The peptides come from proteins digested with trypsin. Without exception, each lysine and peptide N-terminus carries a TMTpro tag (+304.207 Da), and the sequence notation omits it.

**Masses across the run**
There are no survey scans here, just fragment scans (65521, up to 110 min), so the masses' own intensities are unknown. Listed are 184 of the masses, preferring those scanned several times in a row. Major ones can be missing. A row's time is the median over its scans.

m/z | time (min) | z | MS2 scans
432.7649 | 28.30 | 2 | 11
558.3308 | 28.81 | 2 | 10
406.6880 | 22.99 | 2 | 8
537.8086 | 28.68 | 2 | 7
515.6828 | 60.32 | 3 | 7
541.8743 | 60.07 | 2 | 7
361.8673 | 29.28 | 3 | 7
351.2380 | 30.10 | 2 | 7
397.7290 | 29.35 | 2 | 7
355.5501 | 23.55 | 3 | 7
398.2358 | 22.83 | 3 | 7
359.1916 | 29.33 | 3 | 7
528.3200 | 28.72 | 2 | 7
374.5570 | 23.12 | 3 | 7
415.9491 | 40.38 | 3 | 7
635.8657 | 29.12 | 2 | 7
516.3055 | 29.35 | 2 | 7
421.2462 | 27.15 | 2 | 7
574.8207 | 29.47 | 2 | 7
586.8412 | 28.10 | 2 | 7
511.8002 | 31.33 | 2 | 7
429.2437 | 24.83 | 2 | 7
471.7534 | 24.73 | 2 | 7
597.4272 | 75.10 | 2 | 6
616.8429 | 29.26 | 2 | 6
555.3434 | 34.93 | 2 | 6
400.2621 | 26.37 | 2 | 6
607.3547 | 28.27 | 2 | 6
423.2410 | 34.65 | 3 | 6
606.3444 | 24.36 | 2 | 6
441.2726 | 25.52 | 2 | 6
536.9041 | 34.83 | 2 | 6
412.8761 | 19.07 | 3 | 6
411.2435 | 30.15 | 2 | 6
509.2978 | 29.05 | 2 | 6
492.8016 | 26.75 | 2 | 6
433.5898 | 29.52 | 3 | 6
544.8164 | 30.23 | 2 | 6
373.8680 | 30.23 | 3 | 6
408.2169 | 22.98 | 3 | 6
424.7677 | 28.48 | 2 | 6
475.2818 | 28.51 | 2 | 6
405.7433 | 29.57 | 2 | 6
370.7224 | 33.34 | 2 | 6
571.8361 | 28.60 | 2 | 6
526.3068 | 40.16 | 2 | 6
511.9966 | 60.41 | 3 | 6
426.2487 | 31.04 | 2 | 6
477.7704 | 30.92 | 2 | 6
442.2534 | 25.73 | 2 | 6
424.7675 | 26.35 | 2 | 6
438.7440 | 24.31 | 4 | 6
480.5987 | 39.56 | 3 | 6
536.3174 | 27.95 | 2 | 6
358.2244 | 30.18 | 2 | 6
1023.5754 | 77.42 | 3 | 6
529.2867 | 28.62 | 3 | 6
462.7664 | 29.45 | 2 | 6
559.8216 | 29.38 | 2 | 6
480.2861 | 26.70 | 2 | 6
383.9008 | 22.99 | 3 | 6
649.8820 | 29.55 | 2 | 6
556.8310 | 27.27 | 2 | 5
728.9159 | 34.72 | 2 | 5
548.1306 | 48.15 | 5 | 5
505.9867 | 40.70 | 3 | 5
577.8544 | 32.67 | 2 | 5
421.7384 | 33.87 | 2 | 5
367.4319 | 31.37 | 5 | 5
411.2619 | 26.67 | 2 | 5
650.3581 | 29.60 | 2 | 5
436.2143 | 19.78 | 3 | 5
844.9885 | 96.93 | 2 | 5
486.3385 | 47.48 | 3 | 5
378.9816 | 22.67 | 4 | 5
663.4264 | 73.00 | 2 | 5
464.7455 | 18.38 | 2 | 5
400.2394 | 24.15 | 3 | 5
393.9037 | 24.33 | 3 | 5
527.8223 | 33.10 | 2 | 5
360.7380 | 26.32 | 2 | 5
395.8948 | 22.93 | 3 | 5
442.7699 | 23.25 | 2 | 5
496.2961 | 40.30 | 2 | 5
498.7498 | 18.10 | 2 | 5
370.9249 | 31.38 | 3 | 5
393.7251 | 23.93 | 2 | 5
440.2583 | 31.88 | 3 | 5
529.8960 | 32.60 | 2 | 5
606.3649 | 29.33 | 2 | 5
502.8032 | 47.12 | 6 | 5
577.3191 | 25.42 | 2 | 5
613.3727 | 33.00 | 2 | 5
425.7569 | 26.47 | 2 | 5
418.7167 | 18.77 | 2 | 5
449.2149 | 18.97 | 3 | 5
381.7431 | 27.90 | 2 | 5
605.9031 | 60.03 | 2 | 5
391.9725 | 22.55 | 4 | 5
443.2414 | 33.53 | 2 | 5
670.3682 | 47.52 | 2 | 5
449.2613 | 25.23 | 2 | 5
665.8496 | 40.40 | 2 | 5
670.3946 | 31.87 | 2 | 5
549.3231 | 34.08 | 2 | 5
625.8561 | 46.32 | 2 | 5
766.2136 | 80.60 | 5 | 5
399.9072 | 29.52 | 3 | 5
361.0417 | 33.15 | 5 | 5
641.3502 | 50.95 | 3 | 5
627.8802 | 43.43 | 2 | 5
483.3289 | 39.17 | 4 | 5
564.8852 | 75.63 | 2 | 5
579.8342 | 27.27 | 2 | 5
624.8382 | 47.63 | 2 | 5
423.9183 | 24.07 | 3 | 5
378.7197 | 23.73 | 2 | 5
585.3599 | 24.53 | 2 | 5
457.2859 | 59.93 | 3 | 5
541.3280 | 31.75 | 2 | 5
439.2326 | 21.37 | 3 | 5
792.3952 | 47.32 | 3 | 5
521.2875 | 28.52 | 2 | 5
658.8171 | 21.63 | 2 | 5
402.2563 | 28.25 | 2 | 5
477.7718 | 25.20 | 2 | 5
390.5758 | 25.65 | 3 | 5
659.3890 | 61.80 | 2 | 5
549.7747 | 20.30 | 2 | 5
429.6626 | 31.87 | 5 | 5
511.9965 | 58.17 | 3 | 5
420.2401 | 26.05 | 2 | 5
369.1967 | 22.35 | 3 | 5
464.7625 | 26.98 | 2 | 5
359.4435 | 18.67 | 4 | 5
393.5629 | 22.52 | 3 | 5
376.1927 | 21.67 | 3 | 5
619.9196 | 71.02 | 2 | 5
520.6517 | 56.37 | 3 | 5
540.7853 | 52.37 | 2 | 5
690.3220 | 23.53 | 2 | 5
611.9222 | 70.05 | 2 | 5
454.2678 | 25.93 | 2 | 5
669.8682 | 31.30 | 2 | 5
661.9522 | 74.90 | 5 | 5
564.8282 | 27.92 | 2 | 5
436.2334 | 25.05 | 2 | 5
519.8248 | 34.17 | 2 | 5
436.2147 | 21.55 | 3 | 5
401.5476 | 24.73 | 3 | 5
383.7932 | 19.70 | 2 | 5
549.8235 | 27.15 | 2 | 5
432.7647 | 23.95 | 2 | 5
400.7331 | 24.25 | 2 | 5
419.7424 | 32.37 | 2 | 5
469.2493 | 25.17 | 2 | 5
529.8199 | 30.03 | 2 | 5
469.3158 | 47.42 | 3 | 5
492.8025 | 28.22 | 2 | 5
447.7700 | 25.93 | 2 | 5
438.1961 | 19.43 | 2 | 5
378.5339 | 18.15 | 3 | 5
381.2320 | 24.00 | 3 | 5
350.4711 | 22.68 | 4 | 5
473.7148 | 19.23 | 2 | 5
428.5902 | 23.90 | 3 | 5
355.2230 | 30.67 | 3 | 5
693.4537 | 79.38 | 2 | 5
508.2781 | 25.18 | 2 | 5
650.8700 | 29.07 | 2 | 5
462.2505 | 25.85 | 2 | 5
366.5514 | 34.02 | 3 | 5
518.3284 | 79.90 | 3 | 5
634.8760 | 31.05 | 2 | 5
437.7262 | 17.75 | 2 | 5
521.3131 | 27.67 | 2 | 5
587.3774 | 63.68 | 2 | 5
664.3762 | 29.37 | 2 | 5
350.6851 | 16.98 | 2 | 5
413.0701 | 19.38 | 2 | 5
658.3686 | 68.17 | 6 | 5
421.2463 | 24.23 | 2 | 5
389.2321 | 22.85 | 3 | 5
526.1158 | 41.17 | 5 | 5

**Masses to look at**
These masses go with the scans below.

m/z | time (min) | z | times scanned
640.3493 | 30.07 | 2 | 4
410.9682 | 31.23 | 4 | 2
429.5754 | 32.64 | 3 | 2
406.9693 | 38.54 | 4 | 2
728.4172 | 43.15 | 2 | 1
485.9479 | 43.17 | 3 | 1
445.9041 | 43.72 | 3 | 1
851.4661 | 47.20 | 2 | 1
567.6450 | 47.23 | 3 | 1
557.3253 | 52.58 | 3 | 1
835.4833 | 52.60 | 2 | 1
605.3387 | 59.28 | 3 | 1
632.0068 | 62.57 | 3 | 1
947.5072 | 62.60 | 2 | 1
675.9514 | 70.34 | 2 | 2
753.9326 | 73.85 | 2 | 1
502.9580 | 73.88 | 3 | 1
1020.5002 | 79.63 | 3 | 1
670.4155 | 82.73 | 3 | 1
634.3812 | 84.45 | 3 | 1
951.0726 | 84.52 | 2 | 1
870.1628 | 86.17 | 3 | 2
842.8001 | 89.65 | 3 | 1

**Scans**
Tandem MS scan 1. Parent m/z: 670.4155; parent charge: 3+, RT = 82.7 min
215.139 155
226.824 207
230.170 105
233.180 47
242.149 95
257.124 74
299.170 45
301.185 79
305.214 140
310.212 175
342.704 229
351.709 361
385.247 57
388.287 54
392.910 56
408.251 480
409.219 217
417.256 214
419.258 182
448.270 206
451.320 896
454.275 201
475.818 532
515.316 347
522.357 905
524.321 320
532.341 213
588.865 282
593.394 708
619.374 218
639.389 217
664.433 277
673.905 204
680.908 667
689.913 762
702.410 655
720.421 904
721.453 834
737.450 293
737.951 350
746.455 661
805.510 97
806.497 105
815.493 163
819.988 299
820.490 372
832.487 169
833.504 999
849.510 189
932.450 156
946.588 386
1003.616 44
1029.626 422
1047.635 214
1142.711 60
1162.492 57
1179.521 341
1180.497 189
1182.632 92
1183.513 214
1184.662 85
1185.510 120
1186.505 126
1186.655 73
Best candidate: NISTLLTLQGAAAK 99%
Marked peaks: 215.14 is internal TL; 242.15 is internal LQ; 257.12 is internal QGA; 299.17 is internal LQG; 305.21 is intact tag; 419.26 is b1; 451.32 is y1; 515.32 is b2-NH3; 522.36 is y2; 532.34 is b2; 588.87 is y9²⁺; 593.39 is y3; 619.37 is b3; 664.43 is y4; 702.41 is b4-H2O; 720.42 is b4; 721.45 is y5; 805.51 is a5; 815.49 is b5-H2O; 832.49 is y6-NH3; 833.50 is b5; 849.51 is y6; 946.59 is b6; 1029.63 is b7-H2O; 1047.64 is b7; 1142.71 is b8-H2O

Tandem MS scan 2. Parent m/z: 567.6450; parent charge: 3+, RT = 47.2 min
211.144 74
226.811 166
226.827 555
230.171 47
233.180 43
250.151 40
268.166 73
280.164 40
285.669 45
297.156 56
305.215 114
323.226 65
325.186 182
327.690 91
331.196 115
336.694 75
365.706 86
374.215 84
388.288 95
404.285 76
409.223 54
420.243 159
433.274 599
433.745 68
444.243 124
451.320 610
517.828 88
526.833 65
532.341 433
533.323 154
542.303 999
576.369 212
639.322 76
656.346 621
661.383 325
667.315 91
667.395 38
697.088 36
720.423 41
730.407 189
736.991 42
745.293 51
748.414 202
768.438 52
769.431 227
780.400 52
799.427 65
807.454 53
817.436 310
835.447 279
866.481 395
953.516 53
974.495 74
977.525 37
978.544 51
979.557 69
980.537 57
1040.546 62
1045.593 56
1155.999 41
Best candidate: QVESSPLNPAQAR 99%
Marked peaks: 211.14 is internal PL; 297.16 is internal PAQ; 305.22 is intact tag; 325.19 is internal PLN; 374.22 is y3; 433.27 is b1; 433.75 is y8²⁺; 532.34 is b2; 542.30 is y5; 639.32 is y6-NH3; 656.35 is y6; 661.38 is b3; 720.42 is a4; 730.41 is b4-H2O; 748.41 is b4; 769.43 is y7; 807.45 is a5; 817.44 is b5-H2O; 835.45 is b5; 866.48 is y8; 953.52 is y9; 1040.55 is y10; 1045.59 is b7

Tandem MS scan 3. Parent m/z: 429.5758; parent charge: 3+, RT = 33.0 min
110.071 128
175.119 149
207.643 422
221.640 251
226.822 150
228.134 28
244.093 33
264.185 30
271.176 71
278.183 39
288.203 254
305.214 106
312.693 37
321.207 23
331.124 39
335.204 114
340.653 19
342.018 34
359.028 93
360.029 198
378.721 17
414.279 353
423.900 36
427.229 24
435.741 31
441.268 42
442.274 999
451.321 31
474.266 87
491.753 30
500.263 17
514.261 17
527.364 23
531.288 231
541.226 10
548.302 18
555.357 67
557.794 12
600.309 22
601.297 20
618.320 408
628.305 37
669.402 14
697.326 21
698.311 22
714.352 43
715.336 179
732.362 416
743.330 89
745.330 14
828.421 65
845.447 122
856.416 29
Best candidate: HLNSGGELR 99%
Marked peaks: 110.07 is imm H; 175.12 is y1; 221.64 is b1²⁺; 228.13 is internal LN; 244.09 is internal GGE; 271.18 is y2-NH3; 278.18 is b2²⁺; 288.20 is y2; 305.21 is intact tag; 331.12 is internal SGGE; 335.20 is b3²⁺; 378.72 is b4²⁺; 414.28 is a1; 423.90 is parent-NH3³⁺; 427.23 is b6-NH3²⁺; 435.74 is b6²⁺; 442.27 is b1; 474.27 is y4; 491.75 is b7-NH3²⁺; 500.26 is b7²⁺; 514.26 is y5-NH3; 527.36 is a2; 531.29 is y5; 555.36 is b2; 600.31 is y6-H2O; 601.30 is y6-NH3; 618.32 is y6; 669.40 is b3; 714.35 is y7-H2O; 715.34 is y7-NH3; 732.36 is y7; 828.42 is y8-NH3; 845.45 is y8

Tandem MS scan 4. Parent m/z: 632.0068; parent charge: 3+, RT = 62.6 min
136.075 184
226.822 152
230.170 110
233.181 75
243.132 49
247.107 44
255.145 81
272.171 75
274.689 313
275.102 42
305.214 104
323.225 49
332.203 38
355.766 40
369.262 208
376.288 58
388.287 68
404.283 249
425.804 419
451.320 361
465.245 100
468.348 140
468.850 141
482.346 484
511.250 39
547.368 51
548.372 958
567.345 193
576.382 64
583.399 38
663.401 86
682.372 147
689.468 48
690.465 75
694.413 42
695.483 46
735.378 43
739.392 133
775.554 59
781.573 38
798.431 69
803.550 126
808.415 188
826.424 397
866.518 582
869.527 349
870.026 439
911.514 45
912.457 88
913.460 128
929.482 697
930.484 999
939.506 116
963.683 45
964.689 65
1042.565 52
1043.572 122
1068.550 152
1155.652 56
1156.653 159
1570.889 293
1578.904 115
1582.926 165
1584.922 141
Best candidate: VYN[Deamidated]GSLEYDPK 99%
Marked peaks: 136.08 is imm Y; 274.69 is y2²⁺; 305.21 is intact tag; 332.20 is y3²⁺; 376.29 is a1; 404.28 is b1; 451.32 is y1; 548.37 is y2; 567.35 is b2; 663.40 is y3; 682.37 is b3; 739.39 is b4; 798.43 is a5; 808.42 is b5-H2O; 826.42 is b5; 911.51 is a6; 939.51 is b6; 1068.55 is b7

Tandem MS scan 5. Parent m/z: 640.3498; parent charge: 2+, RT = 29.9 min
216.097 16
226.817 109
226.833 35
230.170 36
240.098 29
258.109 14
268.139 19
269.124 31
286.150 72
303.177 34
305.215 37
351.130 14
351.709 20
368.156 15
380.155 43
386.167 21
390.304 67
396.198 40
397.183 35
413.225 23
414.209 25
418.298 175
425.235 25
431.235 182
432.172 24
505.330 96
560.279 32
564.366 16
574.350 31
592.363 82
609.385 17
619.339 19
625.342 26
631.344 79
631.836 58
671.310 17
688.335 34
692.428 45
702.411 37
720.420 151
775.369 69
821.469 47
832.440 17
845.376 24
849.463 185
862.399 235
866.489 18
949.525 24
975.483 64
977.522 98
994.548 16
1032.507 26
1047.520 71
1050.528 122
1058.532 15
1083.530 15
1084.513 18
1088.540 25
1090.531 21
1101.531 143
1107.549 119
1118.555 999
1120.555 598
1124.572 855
Best candidate: LSSQEQQR 99%
Marked peaks: 286.15 is y2-NH3; 303.18 is y2; 305.22 is intact tag; 368.16 is internal QEQ-H2O; 386.17 is internal QEQ; 390.30 is a1; 413.23 is y3-H2O; 414.21 is y3-NH3; 418.30 is b1; 431.24 is y3; 432.17 is internal SSQE; 505.33 is b2; 560.28 is y4; 564.37 is a3; 574.35 is b3-H2O; 592.36 is b3; 631.34 is parent-H2O²⁺; 631.84 is parent-NH3²⁺; 671.31 is y5-NH3; 688.34 is y5; 692.43 is a4; 702.41 is b4-H2O; 720.42 is b4; 775.37 is y6; 821.47 is a5; 832.44 is b5-NH3; 845.38 is y7-NH3; 849.46 is b5; 862.40 is y7; 949.53 is a6; 977.52 is b6

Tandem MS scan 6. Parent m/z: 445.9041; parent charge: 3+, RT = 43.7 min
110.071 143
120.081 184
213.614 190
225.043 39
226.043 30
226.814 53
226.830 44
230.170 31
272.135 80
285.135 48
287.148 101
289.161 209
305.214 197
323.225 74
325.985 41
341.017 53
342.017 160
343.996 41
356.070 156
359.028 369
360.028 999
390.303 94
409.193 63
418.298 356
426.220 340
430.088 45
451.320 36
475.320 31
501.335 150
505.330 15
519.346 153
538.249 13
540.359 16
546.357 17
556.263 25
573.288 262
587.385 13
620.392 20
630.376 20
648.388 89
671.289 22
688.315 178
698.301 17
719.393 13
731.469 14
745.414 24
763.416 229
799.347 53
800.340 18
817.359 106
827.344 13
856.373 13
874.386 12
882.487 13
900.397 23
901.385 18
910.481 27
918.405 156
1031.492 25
Best candidate: LTEDFHNR 99%
Marked peaks: 110.07 is imm H; 120.08 is imm F; 213.61 is y3²⁺; 272.14 is y2-NH3; 285.14 is internal FH; 287.15 is y4²⁺; 289.16 is y2; 305.21 is intact tag; 390.30 is a1; 409.19 is y3-NH3; 418.30 is b1; 426.22 is y3; 501.34 is b2-H2O; 519.35 is b2; 556.26 is y4-NH3; 573.29 is y4; 620.39 is a3; 630.38 is b3-H2O; 648.39 is b3; 671.29 is y5-NH3; 688.32 is y5; 763.42 is b4; 799.35 is y6-H2O; 817.36 is y6; 882.49 is a5; 900.40 is y7-H2O; 901.39 is y7-NH3; 910.48 is b5; 918.41 is y7

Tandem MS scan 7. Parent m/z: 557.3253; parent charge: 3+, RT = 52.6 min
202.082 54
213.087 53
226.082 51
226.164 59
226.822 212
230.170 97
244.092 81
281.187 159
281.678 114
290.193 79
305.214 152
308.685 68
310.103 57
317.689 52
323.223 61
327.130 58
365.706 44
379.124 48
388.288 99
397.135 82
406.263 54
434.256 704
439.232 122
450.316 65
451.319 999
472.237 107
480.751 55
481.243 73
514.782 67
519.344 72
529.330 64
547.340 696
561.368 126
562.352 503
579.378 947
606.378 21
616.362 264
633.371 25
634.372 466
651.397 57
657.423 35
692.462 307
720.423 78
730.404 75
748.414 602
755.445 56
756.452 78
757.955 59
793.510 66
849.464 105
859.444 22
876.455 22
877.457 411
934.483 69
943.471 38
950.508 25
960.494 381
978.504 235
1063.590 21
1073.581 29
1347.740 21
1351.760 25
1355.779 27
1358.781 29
Best candidate: EISNETLQK 99%
Marked peaks: 202.08 is internal SN; 226.08 is internal NE-H2O; 226.16 is y1²⁺; 244.09 is internal NE; 281.68 is y2-NH3²⁺; 290.19 is y2²⁺; 305.21 is intact tag; 406.26 is a1; 434.26 is b1; 451.32 is y1; 472.24 is internal ETLQ; 519.34 is a2; 529.33 is b2-H2O; 547.34 is b2; 561.37 is y2-H2O; 562.35 is y2-NH3; 579.38 is y2; 606.38 is a3; 616.36 is b3-H2O; 634.37 is b3; 692.46 is y3; 720.42 is a4; 730.40 is b4-H2O; 748.41 is b4; 793.51 is y4; 849.46 is a5; 859.44 is b5-H2O; 877.46 is b5; 950.51 is a6; 960.49 is b6-H2O; 978.50 is b6; 1073.58 is b7-H2O

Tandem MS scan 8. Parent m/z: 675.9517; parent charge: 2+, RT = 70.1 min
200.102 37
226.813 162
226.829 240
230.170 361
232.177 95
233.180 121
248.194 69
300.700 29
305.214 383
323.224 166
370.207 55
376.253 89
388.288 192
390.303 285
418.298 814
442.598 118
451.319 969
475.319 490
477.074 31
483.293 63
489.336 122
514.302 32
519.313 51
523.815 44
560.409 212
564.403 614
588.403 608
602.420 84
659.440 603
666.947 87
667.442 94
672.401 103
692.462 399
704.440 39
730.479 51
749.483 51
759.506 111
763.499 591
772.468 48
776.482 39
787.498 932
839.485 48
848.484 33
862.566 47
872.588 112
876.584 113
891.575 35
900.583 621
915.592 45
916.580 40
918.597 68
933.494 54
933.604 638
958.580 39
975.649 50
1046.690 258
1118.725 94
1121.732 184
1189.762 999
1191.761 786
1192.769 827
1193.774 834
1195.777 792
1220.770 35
Best candidate: LGLAQIK 98%
Marked peaks: 200.10 is internal AQ; 305.21 is intact tag; 370.21 is internal GLAQ; 390.30 is a1; 418.30 is b1; 451.32 is y1; 475.32 is b2; 560.41 is a3; 564.40 is y2; 588.40 is b3; 659.44 is b4; 666.95 is parent-H2O²⁺; 667.44 is parent-NH3²⁺; 692.46 is y3; 759.51 is a5; 763.50 is y4; 787.50 is b5; 872.59 is a6; 876.58 is y5; 900.58 is b6; 916.58 is y6-NH3; 933.60 is y6

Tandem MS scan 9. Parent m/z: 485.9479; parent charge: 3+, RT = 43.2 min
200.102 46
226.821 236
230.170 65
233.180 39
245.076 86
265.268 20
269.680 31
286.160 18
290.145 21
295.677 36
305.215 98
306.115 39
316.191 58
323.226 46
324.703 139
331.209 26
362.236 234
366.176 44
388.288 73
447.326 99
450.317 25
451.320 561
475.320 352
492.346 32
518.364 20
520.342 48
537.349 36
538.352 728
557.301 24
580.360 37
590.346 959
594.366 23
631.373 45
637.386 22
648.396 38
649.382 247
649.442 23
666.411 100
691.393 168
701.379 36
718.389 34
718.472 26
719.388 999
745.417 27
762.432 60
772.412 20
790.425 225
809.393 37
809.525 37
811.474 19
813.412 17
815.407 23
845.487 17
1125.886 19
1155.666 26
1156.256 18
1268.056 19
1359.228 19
Best candidate: GLDEAQSK 99%
Marked peaks: 200.10 is internal AQ; 245.08 is internal DE; 269.68 is y2²⁺; 305.22 is intact tag; 324.70 is y3-H2O²⁺; 362.24 is b1; 447.33 is a2; 451.32 is y1; 475.32 is b2; 520.34 is y2-H2O; 538.35 is y2; 590.35 is b3; 648.40 is y3-H2O; 649.38 is y3-NH3; 666.41 is y3; 691.39 is a4; 701.38 is b4-H2O; 719.39 is b4; 762.43 is a5; 772.41 is b5-H2O; 790.43 is b5

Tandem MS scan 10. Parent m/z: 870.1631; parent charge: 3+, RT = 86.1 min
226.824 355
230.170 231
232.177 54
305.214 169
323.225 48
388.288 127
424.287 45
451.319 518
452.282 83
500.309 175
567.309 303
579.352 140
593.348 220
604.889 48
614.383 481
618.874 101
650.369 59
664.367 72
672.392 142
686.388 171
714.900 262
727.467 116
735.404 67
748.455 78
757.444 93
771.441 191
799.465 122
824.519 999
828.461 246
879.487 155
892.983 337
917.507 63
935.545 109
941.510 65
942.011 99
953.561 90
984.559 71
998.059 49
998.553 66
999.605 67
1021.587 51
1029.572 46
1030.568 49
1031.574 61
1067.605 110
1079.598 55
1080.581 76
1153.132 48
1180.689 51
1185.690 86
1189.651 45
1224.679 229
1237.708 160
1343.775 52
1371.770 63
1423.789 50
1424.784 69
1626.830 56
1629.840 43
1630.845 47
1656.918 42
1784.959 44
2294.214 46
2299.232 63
Best candidate: FDKWWGLNEPLYK 99%
Marked peaks: 305.21 is intact tag; 424.29 is a1; 451.32 is y1; 452.28 is b1; 500.31 is b3²⁺; 567.31 is b2; 593.35 is b4²⁺; 614.38 is y2; 686.39 is b5²⁺; 714.90 is b6²⁺; 727.47 is y3; 771.44 is b7²⁺; 824.52 is y4; 828.46 is b8²⁺; 892.98 is b9²⁺; 935.55 is y5-H2O; 941.51 is b10²⁺; 942.01 is b10²⁺ iso1; 953.56 is y5; 998.06 is b11²⁺; 998.55 is b11²⁺ iso1; 999.61 is b3; 1021.59 is y11²⁺; 1067.61 is y6; 1180.69 is y7; 1185.69 is b4; 1237.71 is y8; 1343.78 is a5; 1371.77 is b5; 1423.79 is y9; 1424.78 is y9 iso1; 1784.96 is b9

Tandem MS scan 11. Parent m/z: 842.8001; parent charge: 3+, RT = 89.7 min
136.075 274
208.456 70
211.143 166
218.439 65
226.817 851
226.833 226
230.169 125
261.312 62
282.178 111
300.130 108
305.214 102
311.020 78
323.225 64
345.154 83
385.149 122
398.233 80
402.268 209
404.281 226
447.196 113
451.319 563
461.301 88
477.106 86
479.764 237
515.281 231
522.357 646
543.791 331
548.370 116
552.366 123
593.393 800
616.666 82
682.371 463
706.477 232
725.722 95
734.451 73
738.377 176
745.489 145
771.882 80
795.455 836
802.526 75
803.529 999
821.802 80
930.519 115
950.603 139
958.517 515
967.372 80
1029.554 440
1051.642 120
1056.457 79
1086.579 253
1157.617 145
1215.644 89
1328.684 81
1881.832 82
Best candidate: VYDLYAGAGNFTFPLAAK 99%
Marked peaks: 136.08 is imm Y; 211.14 is internal PL; 282.18 is internal PLA; 300.13 is internal GAGN; 305.21 is intact tag; 402.27 is y5²⁺; 404.28 is b1; 451.32 is y1; 522.36 is y2; 593.39 is y3; 682.37 is b3; 706.48 is y4; 795.46 is b4; 803.53 is y5; 930.52 is a5; 950.60 is y6; 958.52 is b5; 1029.55 is b6; 1051.64 is y7; 1086.58 is b7; 1157.62 is b8; 1328.68 is b10

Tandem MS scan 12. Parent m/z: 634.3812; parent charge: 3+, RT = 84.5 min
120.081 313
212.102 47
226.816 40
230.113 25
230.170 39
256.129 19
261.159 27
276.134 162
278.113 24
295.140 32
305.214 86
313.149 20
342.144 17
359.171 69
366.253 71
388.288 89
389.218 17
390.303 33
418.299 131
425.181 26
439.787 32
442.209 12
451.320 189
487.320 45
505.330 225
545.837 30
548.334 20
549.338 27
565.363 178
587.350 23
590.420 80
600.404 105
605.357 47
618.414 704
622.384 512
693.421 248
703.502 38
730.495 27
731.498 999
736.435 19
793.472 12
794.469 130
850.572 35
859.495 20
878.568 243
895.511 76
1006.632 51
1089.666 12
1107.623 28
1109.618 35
Best candidate: LSIIFQTTAGNK 99%
Marked peaks: 120.08 is imm F; 212.10 is internal QT-H2O; 230.11 is internal QT; 261.16 is internal IF; 276.13 is internal FQ; 305.21 is intact tag; 389.22 is internal IFQ; 390.30 is a1; 418.30 is b1; 451.32 is y1; 487.32 is b2-H2O; 505.33 is b2; 548.33 is y2-NH3; 565.36 is y2; 590.42 is a3; 600.40 is b3-H2O; 605.36 is y3-NH3; 618.41 is b3; 622.38 is y3; 693.42 is y4; 703.50 is a4; 731.50 is b4; 794.47 is y5; 850.57 is a5; 878.57 is b5; 895.51 is y6; 1006.63 is b6; 1089.67 is b7-H2O

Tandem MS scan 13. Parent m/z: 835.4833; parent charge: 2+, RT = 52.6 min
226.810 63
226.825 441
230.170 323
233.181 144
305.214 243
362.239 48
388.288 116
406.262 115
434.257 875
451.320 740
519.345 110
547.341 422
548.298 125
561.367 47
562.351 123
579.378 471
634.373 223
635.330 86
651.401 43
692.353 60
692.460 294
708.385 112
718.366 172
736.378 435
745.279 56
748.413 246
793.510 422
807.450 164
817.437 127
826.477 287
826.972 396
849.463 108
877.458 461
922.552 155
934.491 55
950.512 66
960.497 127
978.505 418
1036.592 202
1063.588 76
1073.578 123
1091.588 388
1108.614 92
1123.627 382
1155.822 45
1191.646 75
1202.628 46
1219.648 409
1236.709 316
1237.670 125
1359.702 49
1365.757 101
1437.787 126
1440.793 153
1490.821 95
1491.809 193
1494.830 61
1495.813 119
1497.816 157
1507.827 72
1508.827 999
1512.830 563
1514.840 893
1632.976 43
Same neutral mass as scan 7, at another charge and at about the same time. Recurring here: scan 7's b3, b4, b5, b6, y1, y2, y3 and y4.
Best candidate: EISNETLQK 99%
Marked peaks: 305.21 is intact tag; 406.26 is a1; 434.26 is b1; 451.32 is y1; 519.35 is a2; 547.34 is b2; 561.37 is y2-H2O; 562.35 is y2-NH3; 579.38 is y2; 634.37 is b3; 692.46 is y3; 748.41 is b4; 793.51 is y4; 826.48 is parent-H2O²⁺; 826.97 is parent-NH3²⁺; 849.46 is a5; 877.46 is b5; 922.55 is y5; 950.51 is a6; 960.50 is b6-H2O; 978.51 is b6; 1036.59 is y6; 1063.59 is a7; 1073.58 is b7-H2O; 1091.59 is b7; 1123.63 is y7; 1191.65 is a8; 1202.63 is b8-NH3; 1219.65 is b8; 1236.71 is y8

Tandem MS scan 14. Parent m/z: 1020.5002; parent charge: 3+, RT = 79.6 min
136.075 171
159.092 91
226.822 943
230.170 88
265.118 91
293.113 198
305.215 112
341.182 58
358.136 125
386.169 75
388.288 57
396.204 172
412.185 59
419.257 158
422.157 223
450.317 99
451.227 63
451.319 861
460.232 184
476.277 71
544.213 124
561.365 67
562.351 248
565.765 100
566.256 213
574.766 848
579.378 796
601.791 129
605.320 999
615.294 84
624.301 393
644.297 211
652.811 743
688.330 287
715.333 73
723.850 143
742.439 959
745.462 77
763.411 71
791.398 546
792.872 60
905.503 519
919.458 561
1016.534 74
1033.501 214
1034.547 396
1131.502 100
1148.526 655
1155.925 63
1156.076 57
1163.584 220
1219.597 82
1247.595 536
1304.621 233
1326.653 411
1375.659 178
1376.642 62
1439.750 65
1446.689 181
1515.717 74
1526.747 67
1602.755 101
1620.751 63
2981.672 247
Best candidate: NGEWQNDVGAASSIYEEYYQK 99%
Marked peaks: 136.08 is imm Y; 159.09 is imm W; 265.12 is internal YE-CO; 293.11 is internal YE; 305.22 is intact tag; 358.14 is internal QND; 386.17 is internal NDVG; 419.26 is b1; 422.16 is internal YEE; 451.32 is y1; 476.28 is b2; 544.21 is internal WQND; 561.37 is y2-H2O; 562.35 is y2-NH3; 579.38 is y2; 605.32 is b3; 742.44 is y3; 791.40 is b4; 905.50 is y4; 919.46 is b5; 1016.53 is y5-H2O; 1033.50 is b6; 1034.55 is y5; 1131.50 is b7-NH3; 1148.53 is b7; 1163.58 is y6; 1219.60 is a8; 1247.60 is b8; 1304.62 is b9; 1326.65 is y7; 1375.66 is b10; 1446.69 is b11; 1515.72 is b12-H2O; 1602.76 is b13-H2O; 1620.75 is b13

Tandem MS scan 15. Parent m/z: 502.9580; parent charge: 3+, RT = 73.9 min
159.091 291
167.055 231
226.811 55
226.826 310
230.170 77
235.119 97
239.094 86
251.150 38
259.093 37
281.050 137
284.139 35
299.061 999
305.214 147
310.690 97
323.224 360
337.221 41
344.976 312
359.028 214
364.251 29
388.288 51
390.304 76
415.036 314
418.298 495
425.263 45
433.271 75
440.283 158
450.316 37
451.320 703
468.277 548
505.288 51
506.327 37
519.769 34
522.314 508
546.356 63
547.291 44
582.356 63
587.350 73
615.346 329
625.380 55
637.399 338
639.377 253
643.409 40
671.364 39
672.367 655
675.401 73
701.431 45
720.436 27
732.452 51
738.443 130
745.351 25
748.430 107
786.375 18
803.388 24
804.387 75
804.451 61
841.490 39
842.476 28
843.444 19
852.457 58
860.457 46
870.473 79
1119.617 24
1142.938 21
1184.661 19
Best candidate: YFGPTWK 98%
Marked peaks: 159.09 is imm W; 305.21 is intact tag; 310.69 is y2-NH3²⁺; 440.28 is a1; 451.32 is y1; 468.28 is b1; 587.35 is a2; 615.35 is b2; 637.40 is y2; 672.37 is b3; 720.44 is y3-H2O; 738.44 is y3; 842.48 is a5; 852.46 is b5-H2O; 870.47 is b5

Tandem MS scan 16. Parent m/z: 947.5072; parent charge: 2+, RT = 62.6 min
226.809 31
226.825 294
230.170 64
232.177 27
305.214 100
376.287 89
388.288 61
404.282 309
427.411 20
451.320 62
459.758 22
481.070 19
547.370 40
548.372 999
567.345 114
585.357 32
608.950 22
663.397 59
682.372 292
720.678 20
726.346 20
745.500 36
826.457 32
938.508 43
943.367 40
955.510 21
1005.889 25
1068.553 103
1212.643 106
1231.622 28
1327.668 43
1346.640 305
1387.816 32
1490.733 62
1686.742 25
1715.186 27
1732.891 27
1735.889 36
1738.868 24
The same neutral mass as scan 4, in a different charge state and at about the same time. Shared peaks include that scan's b1, b2, b3, b7, y1, y2 and y3.
Best candidate: VYN[Deamidated]GSLEYDPK 99%
Marked peaks: 305.21 is intact tag; 376.29 is a1; 404.28 is b1; 451.32 is y1; 548.37 is y2; 567.35 is b2; 663.40 is y3; 682.37 is b3; 826.46 is y4; 938.51 is parent-H2O²⁺; 955.51 is y5; 1068.55 is b7; 1212.64 is y8; 1231.62 is b8; 1327.67 is y9; 1346.64 is b9; 1490.73 is y10

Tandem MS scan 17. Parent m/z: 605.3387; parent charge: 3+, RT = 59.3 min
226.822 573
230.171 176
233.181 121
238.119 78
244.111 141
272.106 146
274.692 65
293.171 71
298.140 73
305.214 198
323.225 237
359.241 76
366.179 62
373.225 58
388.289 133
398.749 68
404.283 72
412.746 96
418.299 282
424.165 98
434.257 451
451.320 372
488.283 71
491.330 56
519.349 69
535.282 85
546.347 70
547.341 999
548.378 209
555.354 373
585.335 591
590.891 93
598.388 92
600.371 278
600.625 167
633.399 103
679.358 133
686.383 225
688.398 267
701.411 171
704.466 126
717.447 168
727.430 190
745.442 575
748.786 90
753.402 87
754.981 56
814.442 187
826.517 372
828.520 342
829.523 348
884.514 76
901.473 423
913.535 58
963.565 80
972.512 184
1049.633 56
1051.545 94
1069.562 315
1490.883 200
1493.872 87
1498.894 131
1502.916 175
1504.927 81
Best candidate: ELPTPASQTPEALR 99%
Marked peaks: 293.17 is y5²⁺; 298.14 is internal PEA; 305.21 is intact tag; 359.24 is y3; 434.26 is b1; 488.28 is y4; 519.35 is a2; 535.28 is y10²⁺; 547.34 is b2; 585.34 is y5; 686.38 is y6; 717.45 is a4; 727.43 is b4-H2O; 745.44 is b4; 814.44 is y7; 901.47 is y8; 913.54 is b6; 972.51 is y9; 1051.55 is y10-H2O; 1069.56 is y10

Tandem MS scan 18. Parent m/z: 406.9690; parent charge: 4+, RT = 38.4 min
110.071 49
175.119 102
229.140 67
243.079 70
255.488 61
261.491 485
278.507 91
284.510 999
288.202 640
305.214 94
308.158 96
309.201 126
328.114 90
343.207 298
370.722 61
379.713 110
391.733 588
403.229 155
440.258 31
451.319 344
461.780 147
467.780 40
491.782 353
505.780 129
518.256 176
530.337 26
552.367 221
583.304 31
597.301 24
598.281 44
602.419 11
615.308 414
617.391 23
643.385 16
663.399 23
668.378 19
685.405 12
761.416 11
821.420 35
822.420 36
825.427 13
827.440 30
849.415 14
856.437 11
Best candidate: SHRPPMPDDLR 99%
Marked peaks: 110.07 is imm H; 175.12 is y1; 229.14 is b3³⁺; 261.49 is b4³⁺; 288.20 is y2; 305.21 is intact tag; 308.16 is y5²⁺; 328.11 is internal PDD; 343.21 is b3²⁺; 391.73 is b4²⁺; 403.23 is y3; 440.26 is b5²⁺; 505.78 is b6²⁺; 518.26 is y4; 597.30 is y5-H2O; 598.28 is y5-NH3; 615.31 is y5; 668.38 is b3-NH3; 685.41 is b3

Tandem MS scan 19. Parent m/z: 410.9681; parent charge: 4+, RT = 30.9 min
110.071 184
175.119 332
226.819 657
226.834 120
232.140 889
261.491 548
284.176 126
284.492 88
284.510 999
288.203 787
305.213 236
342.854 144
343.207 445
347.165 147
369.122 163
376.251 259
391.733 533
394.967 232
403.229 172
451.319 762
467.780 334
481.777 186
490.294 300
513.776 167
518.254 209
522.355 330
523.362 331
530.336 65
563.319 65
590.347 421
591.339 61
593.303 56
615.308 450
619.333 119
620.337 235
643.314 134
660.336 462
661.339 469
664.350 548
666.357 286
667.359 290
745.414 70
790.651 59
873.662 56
Compared with scan 18, the neutral mass is about 16.00 Da heavier. Recurring here: scan 18's b3²⁺, b4²⁺, b4³⁺, y1, y2, y3, y4 and y5. Shifted by that mass, divided by the ion's charge: that scan's b6²⁺ to 513.78.
Best candidate: SHRPPM[Oxidation]PDDLR 99%
Marked peaks: 110.07 is imm H; 175.12 is y1; 261.49 is b4³⁺; 288.20 is y2; 305.21 is intact tag; 342.85 is b6³⁺; 343.21 is b3²⁺; 391.73 is b4²⁺; 394.97 is parent-CH4SO⁴⁺; 403.23 is y3; 513.78 is b6²⁺; 518.25 is y4; 615.31 is y5

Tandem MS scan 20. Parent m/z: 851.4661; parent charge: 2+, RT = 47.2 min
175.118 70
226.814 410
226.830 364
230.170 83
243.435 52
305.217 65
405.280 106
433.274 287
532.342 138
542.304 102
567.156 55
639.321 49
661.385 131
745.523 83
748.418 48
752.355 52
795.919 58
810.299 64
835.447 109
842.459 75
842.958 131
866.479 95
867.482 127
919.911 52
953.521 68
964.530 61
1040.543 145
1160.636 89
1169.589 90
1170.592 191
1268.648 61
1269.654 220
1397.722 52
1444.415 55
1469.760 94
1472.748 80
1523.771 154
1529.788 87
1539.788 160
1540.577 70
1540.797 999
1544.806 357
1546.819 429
Best candidate: QVESSPLNPAQAR selected as M+1 99%
Marked peaks: 175.12 is y1; 405.28 is a1; 433.27 is b1; 532.34 is b2; 542.30 is y5; 639.32 is y6-NH3; 661.39 is b3; 748.42 is b4; 835.45 is b5; 842.46 is parent-NH3²⁺; 842.96 is parent-NH3²⁺ iso1; 866.48 is y8; 867.48 is y8 iso1; 953.52 is y9; 1040.54 is y10; 1169.59 is y11; 1170.59 is y11 iso1; 1268.65 is y12; 1269.65 is y12 iso1

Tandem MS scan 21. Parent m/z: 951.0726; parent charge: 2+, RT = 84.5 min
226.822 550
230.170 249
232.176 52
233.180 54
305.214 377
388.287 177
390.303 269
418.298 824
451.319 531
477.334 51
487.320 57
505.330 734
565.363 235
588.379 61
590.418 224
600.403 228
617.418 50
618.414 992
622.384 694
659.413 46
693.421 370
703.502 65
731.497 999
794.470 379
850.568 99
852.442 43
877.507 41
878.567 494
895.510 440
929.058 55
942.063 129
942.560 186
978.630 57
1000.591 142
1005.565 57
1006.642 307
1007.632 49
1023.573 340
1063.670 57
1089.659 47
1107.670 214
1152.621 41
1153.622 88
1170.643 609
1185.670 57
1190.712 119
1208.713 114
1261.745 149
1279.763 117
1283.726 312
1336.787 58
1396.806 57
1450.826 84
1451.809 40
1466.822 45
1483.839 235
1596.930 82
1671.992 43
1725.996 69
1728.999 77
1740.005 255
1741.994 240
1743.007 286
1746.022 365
The same neutral mass as scan 12, at another charge and at about the same time. Shared peaks include scan 12's b4, b5, y1, y2, y3, y4, y5 and y6.
Best candidate: LSIIFQTTAGNK 99%
Marked peaks: 305.21 is intact tag; 390.30 is a1; 418.30 is b1; 451.32 is y1; 477.33 is a2; 487.32 is b2-H2O; 505.33 is b2; 565.36 is y2; 590.42 is a3; 600.40 is b3-H2O; 618.41 is b3; 622.38 is y3; 693.42 is y4; 703.50 is a4; 731.50 is b4; 794.47 is y5; 850.57 is a5; 877.51 is y6-H2O; 878.57 is b5; 895.51 is y6; 942.06 is parent-H2O²⁺; 942.56 is parent-NH3²⁺; 1005.57 is y7-H2O; 1023.57 is y7; 1089.66 is b7-H2O; 1107.67 is b7; 1153.62 is y8-NH3; 1170.64 is y8; 1190.71 is b8-H2O; 1208.71 is b8; 1261.75 is b9-H2O; 1279.76 is b9; 1283.73 is y9; 1336.79 is b10; 1396.81 is y10; 1450.83 is b11; 1466.82 is y11-NH3; 1483.84 is y11

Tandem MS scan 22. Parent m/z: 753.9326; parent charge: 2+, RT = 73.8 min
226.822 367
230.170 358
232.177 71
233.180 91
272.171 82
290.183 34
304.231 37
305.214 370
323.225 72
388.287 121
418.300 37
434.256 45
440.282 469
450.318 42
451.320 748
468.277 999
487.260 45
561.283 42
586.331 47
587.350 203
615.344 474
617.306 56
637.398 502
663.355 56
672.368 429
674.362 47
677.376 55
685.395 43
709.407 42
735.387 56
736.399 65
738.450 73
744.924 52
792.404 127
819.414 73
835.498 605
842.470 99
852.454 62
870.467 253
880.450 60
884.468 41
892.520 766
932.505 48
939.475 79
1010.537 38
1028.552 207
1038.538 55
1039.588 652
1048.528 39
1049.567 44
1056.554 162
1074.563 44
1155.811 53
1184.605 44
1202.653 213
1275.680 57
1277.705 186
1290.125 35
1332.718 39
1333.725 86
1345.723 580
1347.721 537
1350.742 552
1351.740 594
The same neutral mass as scan 15, in a different charge state and at about the same time. Shared peaks include that scan's b1, b2, b3, b5, y1, y2 and y3.
Best candidate: YFGPTWK 99%
Marked peaks: 305.21 is intact tag; 440.28 is a1; 451.32 is y1; 468.28 is b1; 587.35 is a2; 615.34 is b2; 637.40 is y2; 672.37 is b3; 738.45 is y3; 744.92 is parent-H2O²⁺; 835.50 is y4; 842.47 is a5; 852.45 is b5-H2O; 870.47 is b5; 892.52 is y5; 1028.55 is a6; 1038.54 is b6-H2O; 1039.59 is y6; 1056.55 is b6

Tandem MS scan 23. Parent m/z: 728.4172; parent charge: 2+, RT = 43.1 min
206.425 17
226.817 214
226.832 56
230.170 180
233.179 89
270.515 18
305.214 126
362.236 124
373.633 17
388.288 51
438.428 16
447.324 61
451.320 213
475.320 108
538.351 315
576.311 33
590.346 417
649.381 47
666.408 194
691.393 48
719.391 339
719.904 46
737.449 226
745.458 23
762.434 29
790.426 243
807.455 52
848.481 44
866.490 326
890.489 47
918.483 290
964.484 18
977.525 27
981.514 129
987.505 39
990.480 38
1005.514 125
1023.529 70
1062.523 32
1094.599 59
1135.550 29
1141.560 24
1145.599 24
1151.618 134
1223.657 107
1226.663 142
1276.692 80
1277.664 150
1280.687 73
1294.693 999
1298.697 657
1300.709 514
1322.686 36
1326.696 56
The same neutral mass as scan 9, in a different charge state and at about the same time. The peaks in common include scan 9's b1, b2, b3, b4, b5, y1, y2 and y3.
Best candidate: GLDEAQSK 99%
Marked peaks: 305.21 is intact tag; 362.24 is b1; 447.32 is a2; 451.32 is y1; 475.32 is b2; 538.35 is y2; 590.35 is b3; 649.38 is y3-NH3; 666.41 is y3; 691.39 is a4; 719.39 is b4; 719.90 is parent-NH3²⁺; 737.45 is y4; 762.43 is a5; 790.43 is b5; 848.48 is y5-H2O; 866.49 is y5; 890.49 is a6; 918.48 is b6; 964.48 is y6-NH3; 977.53 is a7; 981.51 is y6; 987.51 is b7-H2O; 1005.51 is b7; 1094.60 is y7

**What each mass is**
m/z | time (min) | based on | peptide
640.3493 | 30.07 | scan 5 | LSSQEQQR
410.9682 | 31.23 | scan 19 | SHRPPM[Oxidation]PDDLR
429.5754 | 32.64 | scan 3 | HLNSGGELR
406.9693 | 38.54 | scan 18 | SHRPPMPDDLR
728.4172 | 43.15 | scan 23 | GLDEAQSK
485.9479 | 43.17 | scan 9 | GLDEAQSK
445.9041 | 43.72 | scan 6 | LTEDFHNR
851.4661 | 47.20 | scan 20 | QVESSPLNPAQAR selected as M+1
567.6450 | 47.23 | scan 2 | QVESSPLNPAQAR
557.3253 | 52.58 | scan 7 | EISNETLQK
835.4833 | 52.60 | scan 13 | EISNETLQK
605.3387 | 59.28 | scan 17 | ELPTPASQTPEALR
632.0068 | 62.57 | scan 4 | VYN[Deamidated]GSLEYDPK
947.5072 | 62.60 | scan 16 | VYN[Deamidated]GSLEYDPK
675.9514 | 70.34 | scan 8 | LGLAQIK
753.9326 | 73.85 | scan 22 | YFGPTWK
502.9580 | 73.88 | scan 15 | YFGPTWK
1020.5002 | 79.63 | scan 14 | NGEWQNDVGAASSIYEEYYQK
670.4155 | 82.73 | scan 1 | NISTLLTLQGAAAK
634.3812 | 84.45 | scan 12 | LSIIFQTTAGNK
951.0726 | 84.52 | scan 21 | LSIIFQTTAGNK
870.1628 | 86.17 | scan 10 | FDKWWGLNEPLYK
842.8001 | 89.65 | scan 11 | VYDLYAGAGNFTFPLAAK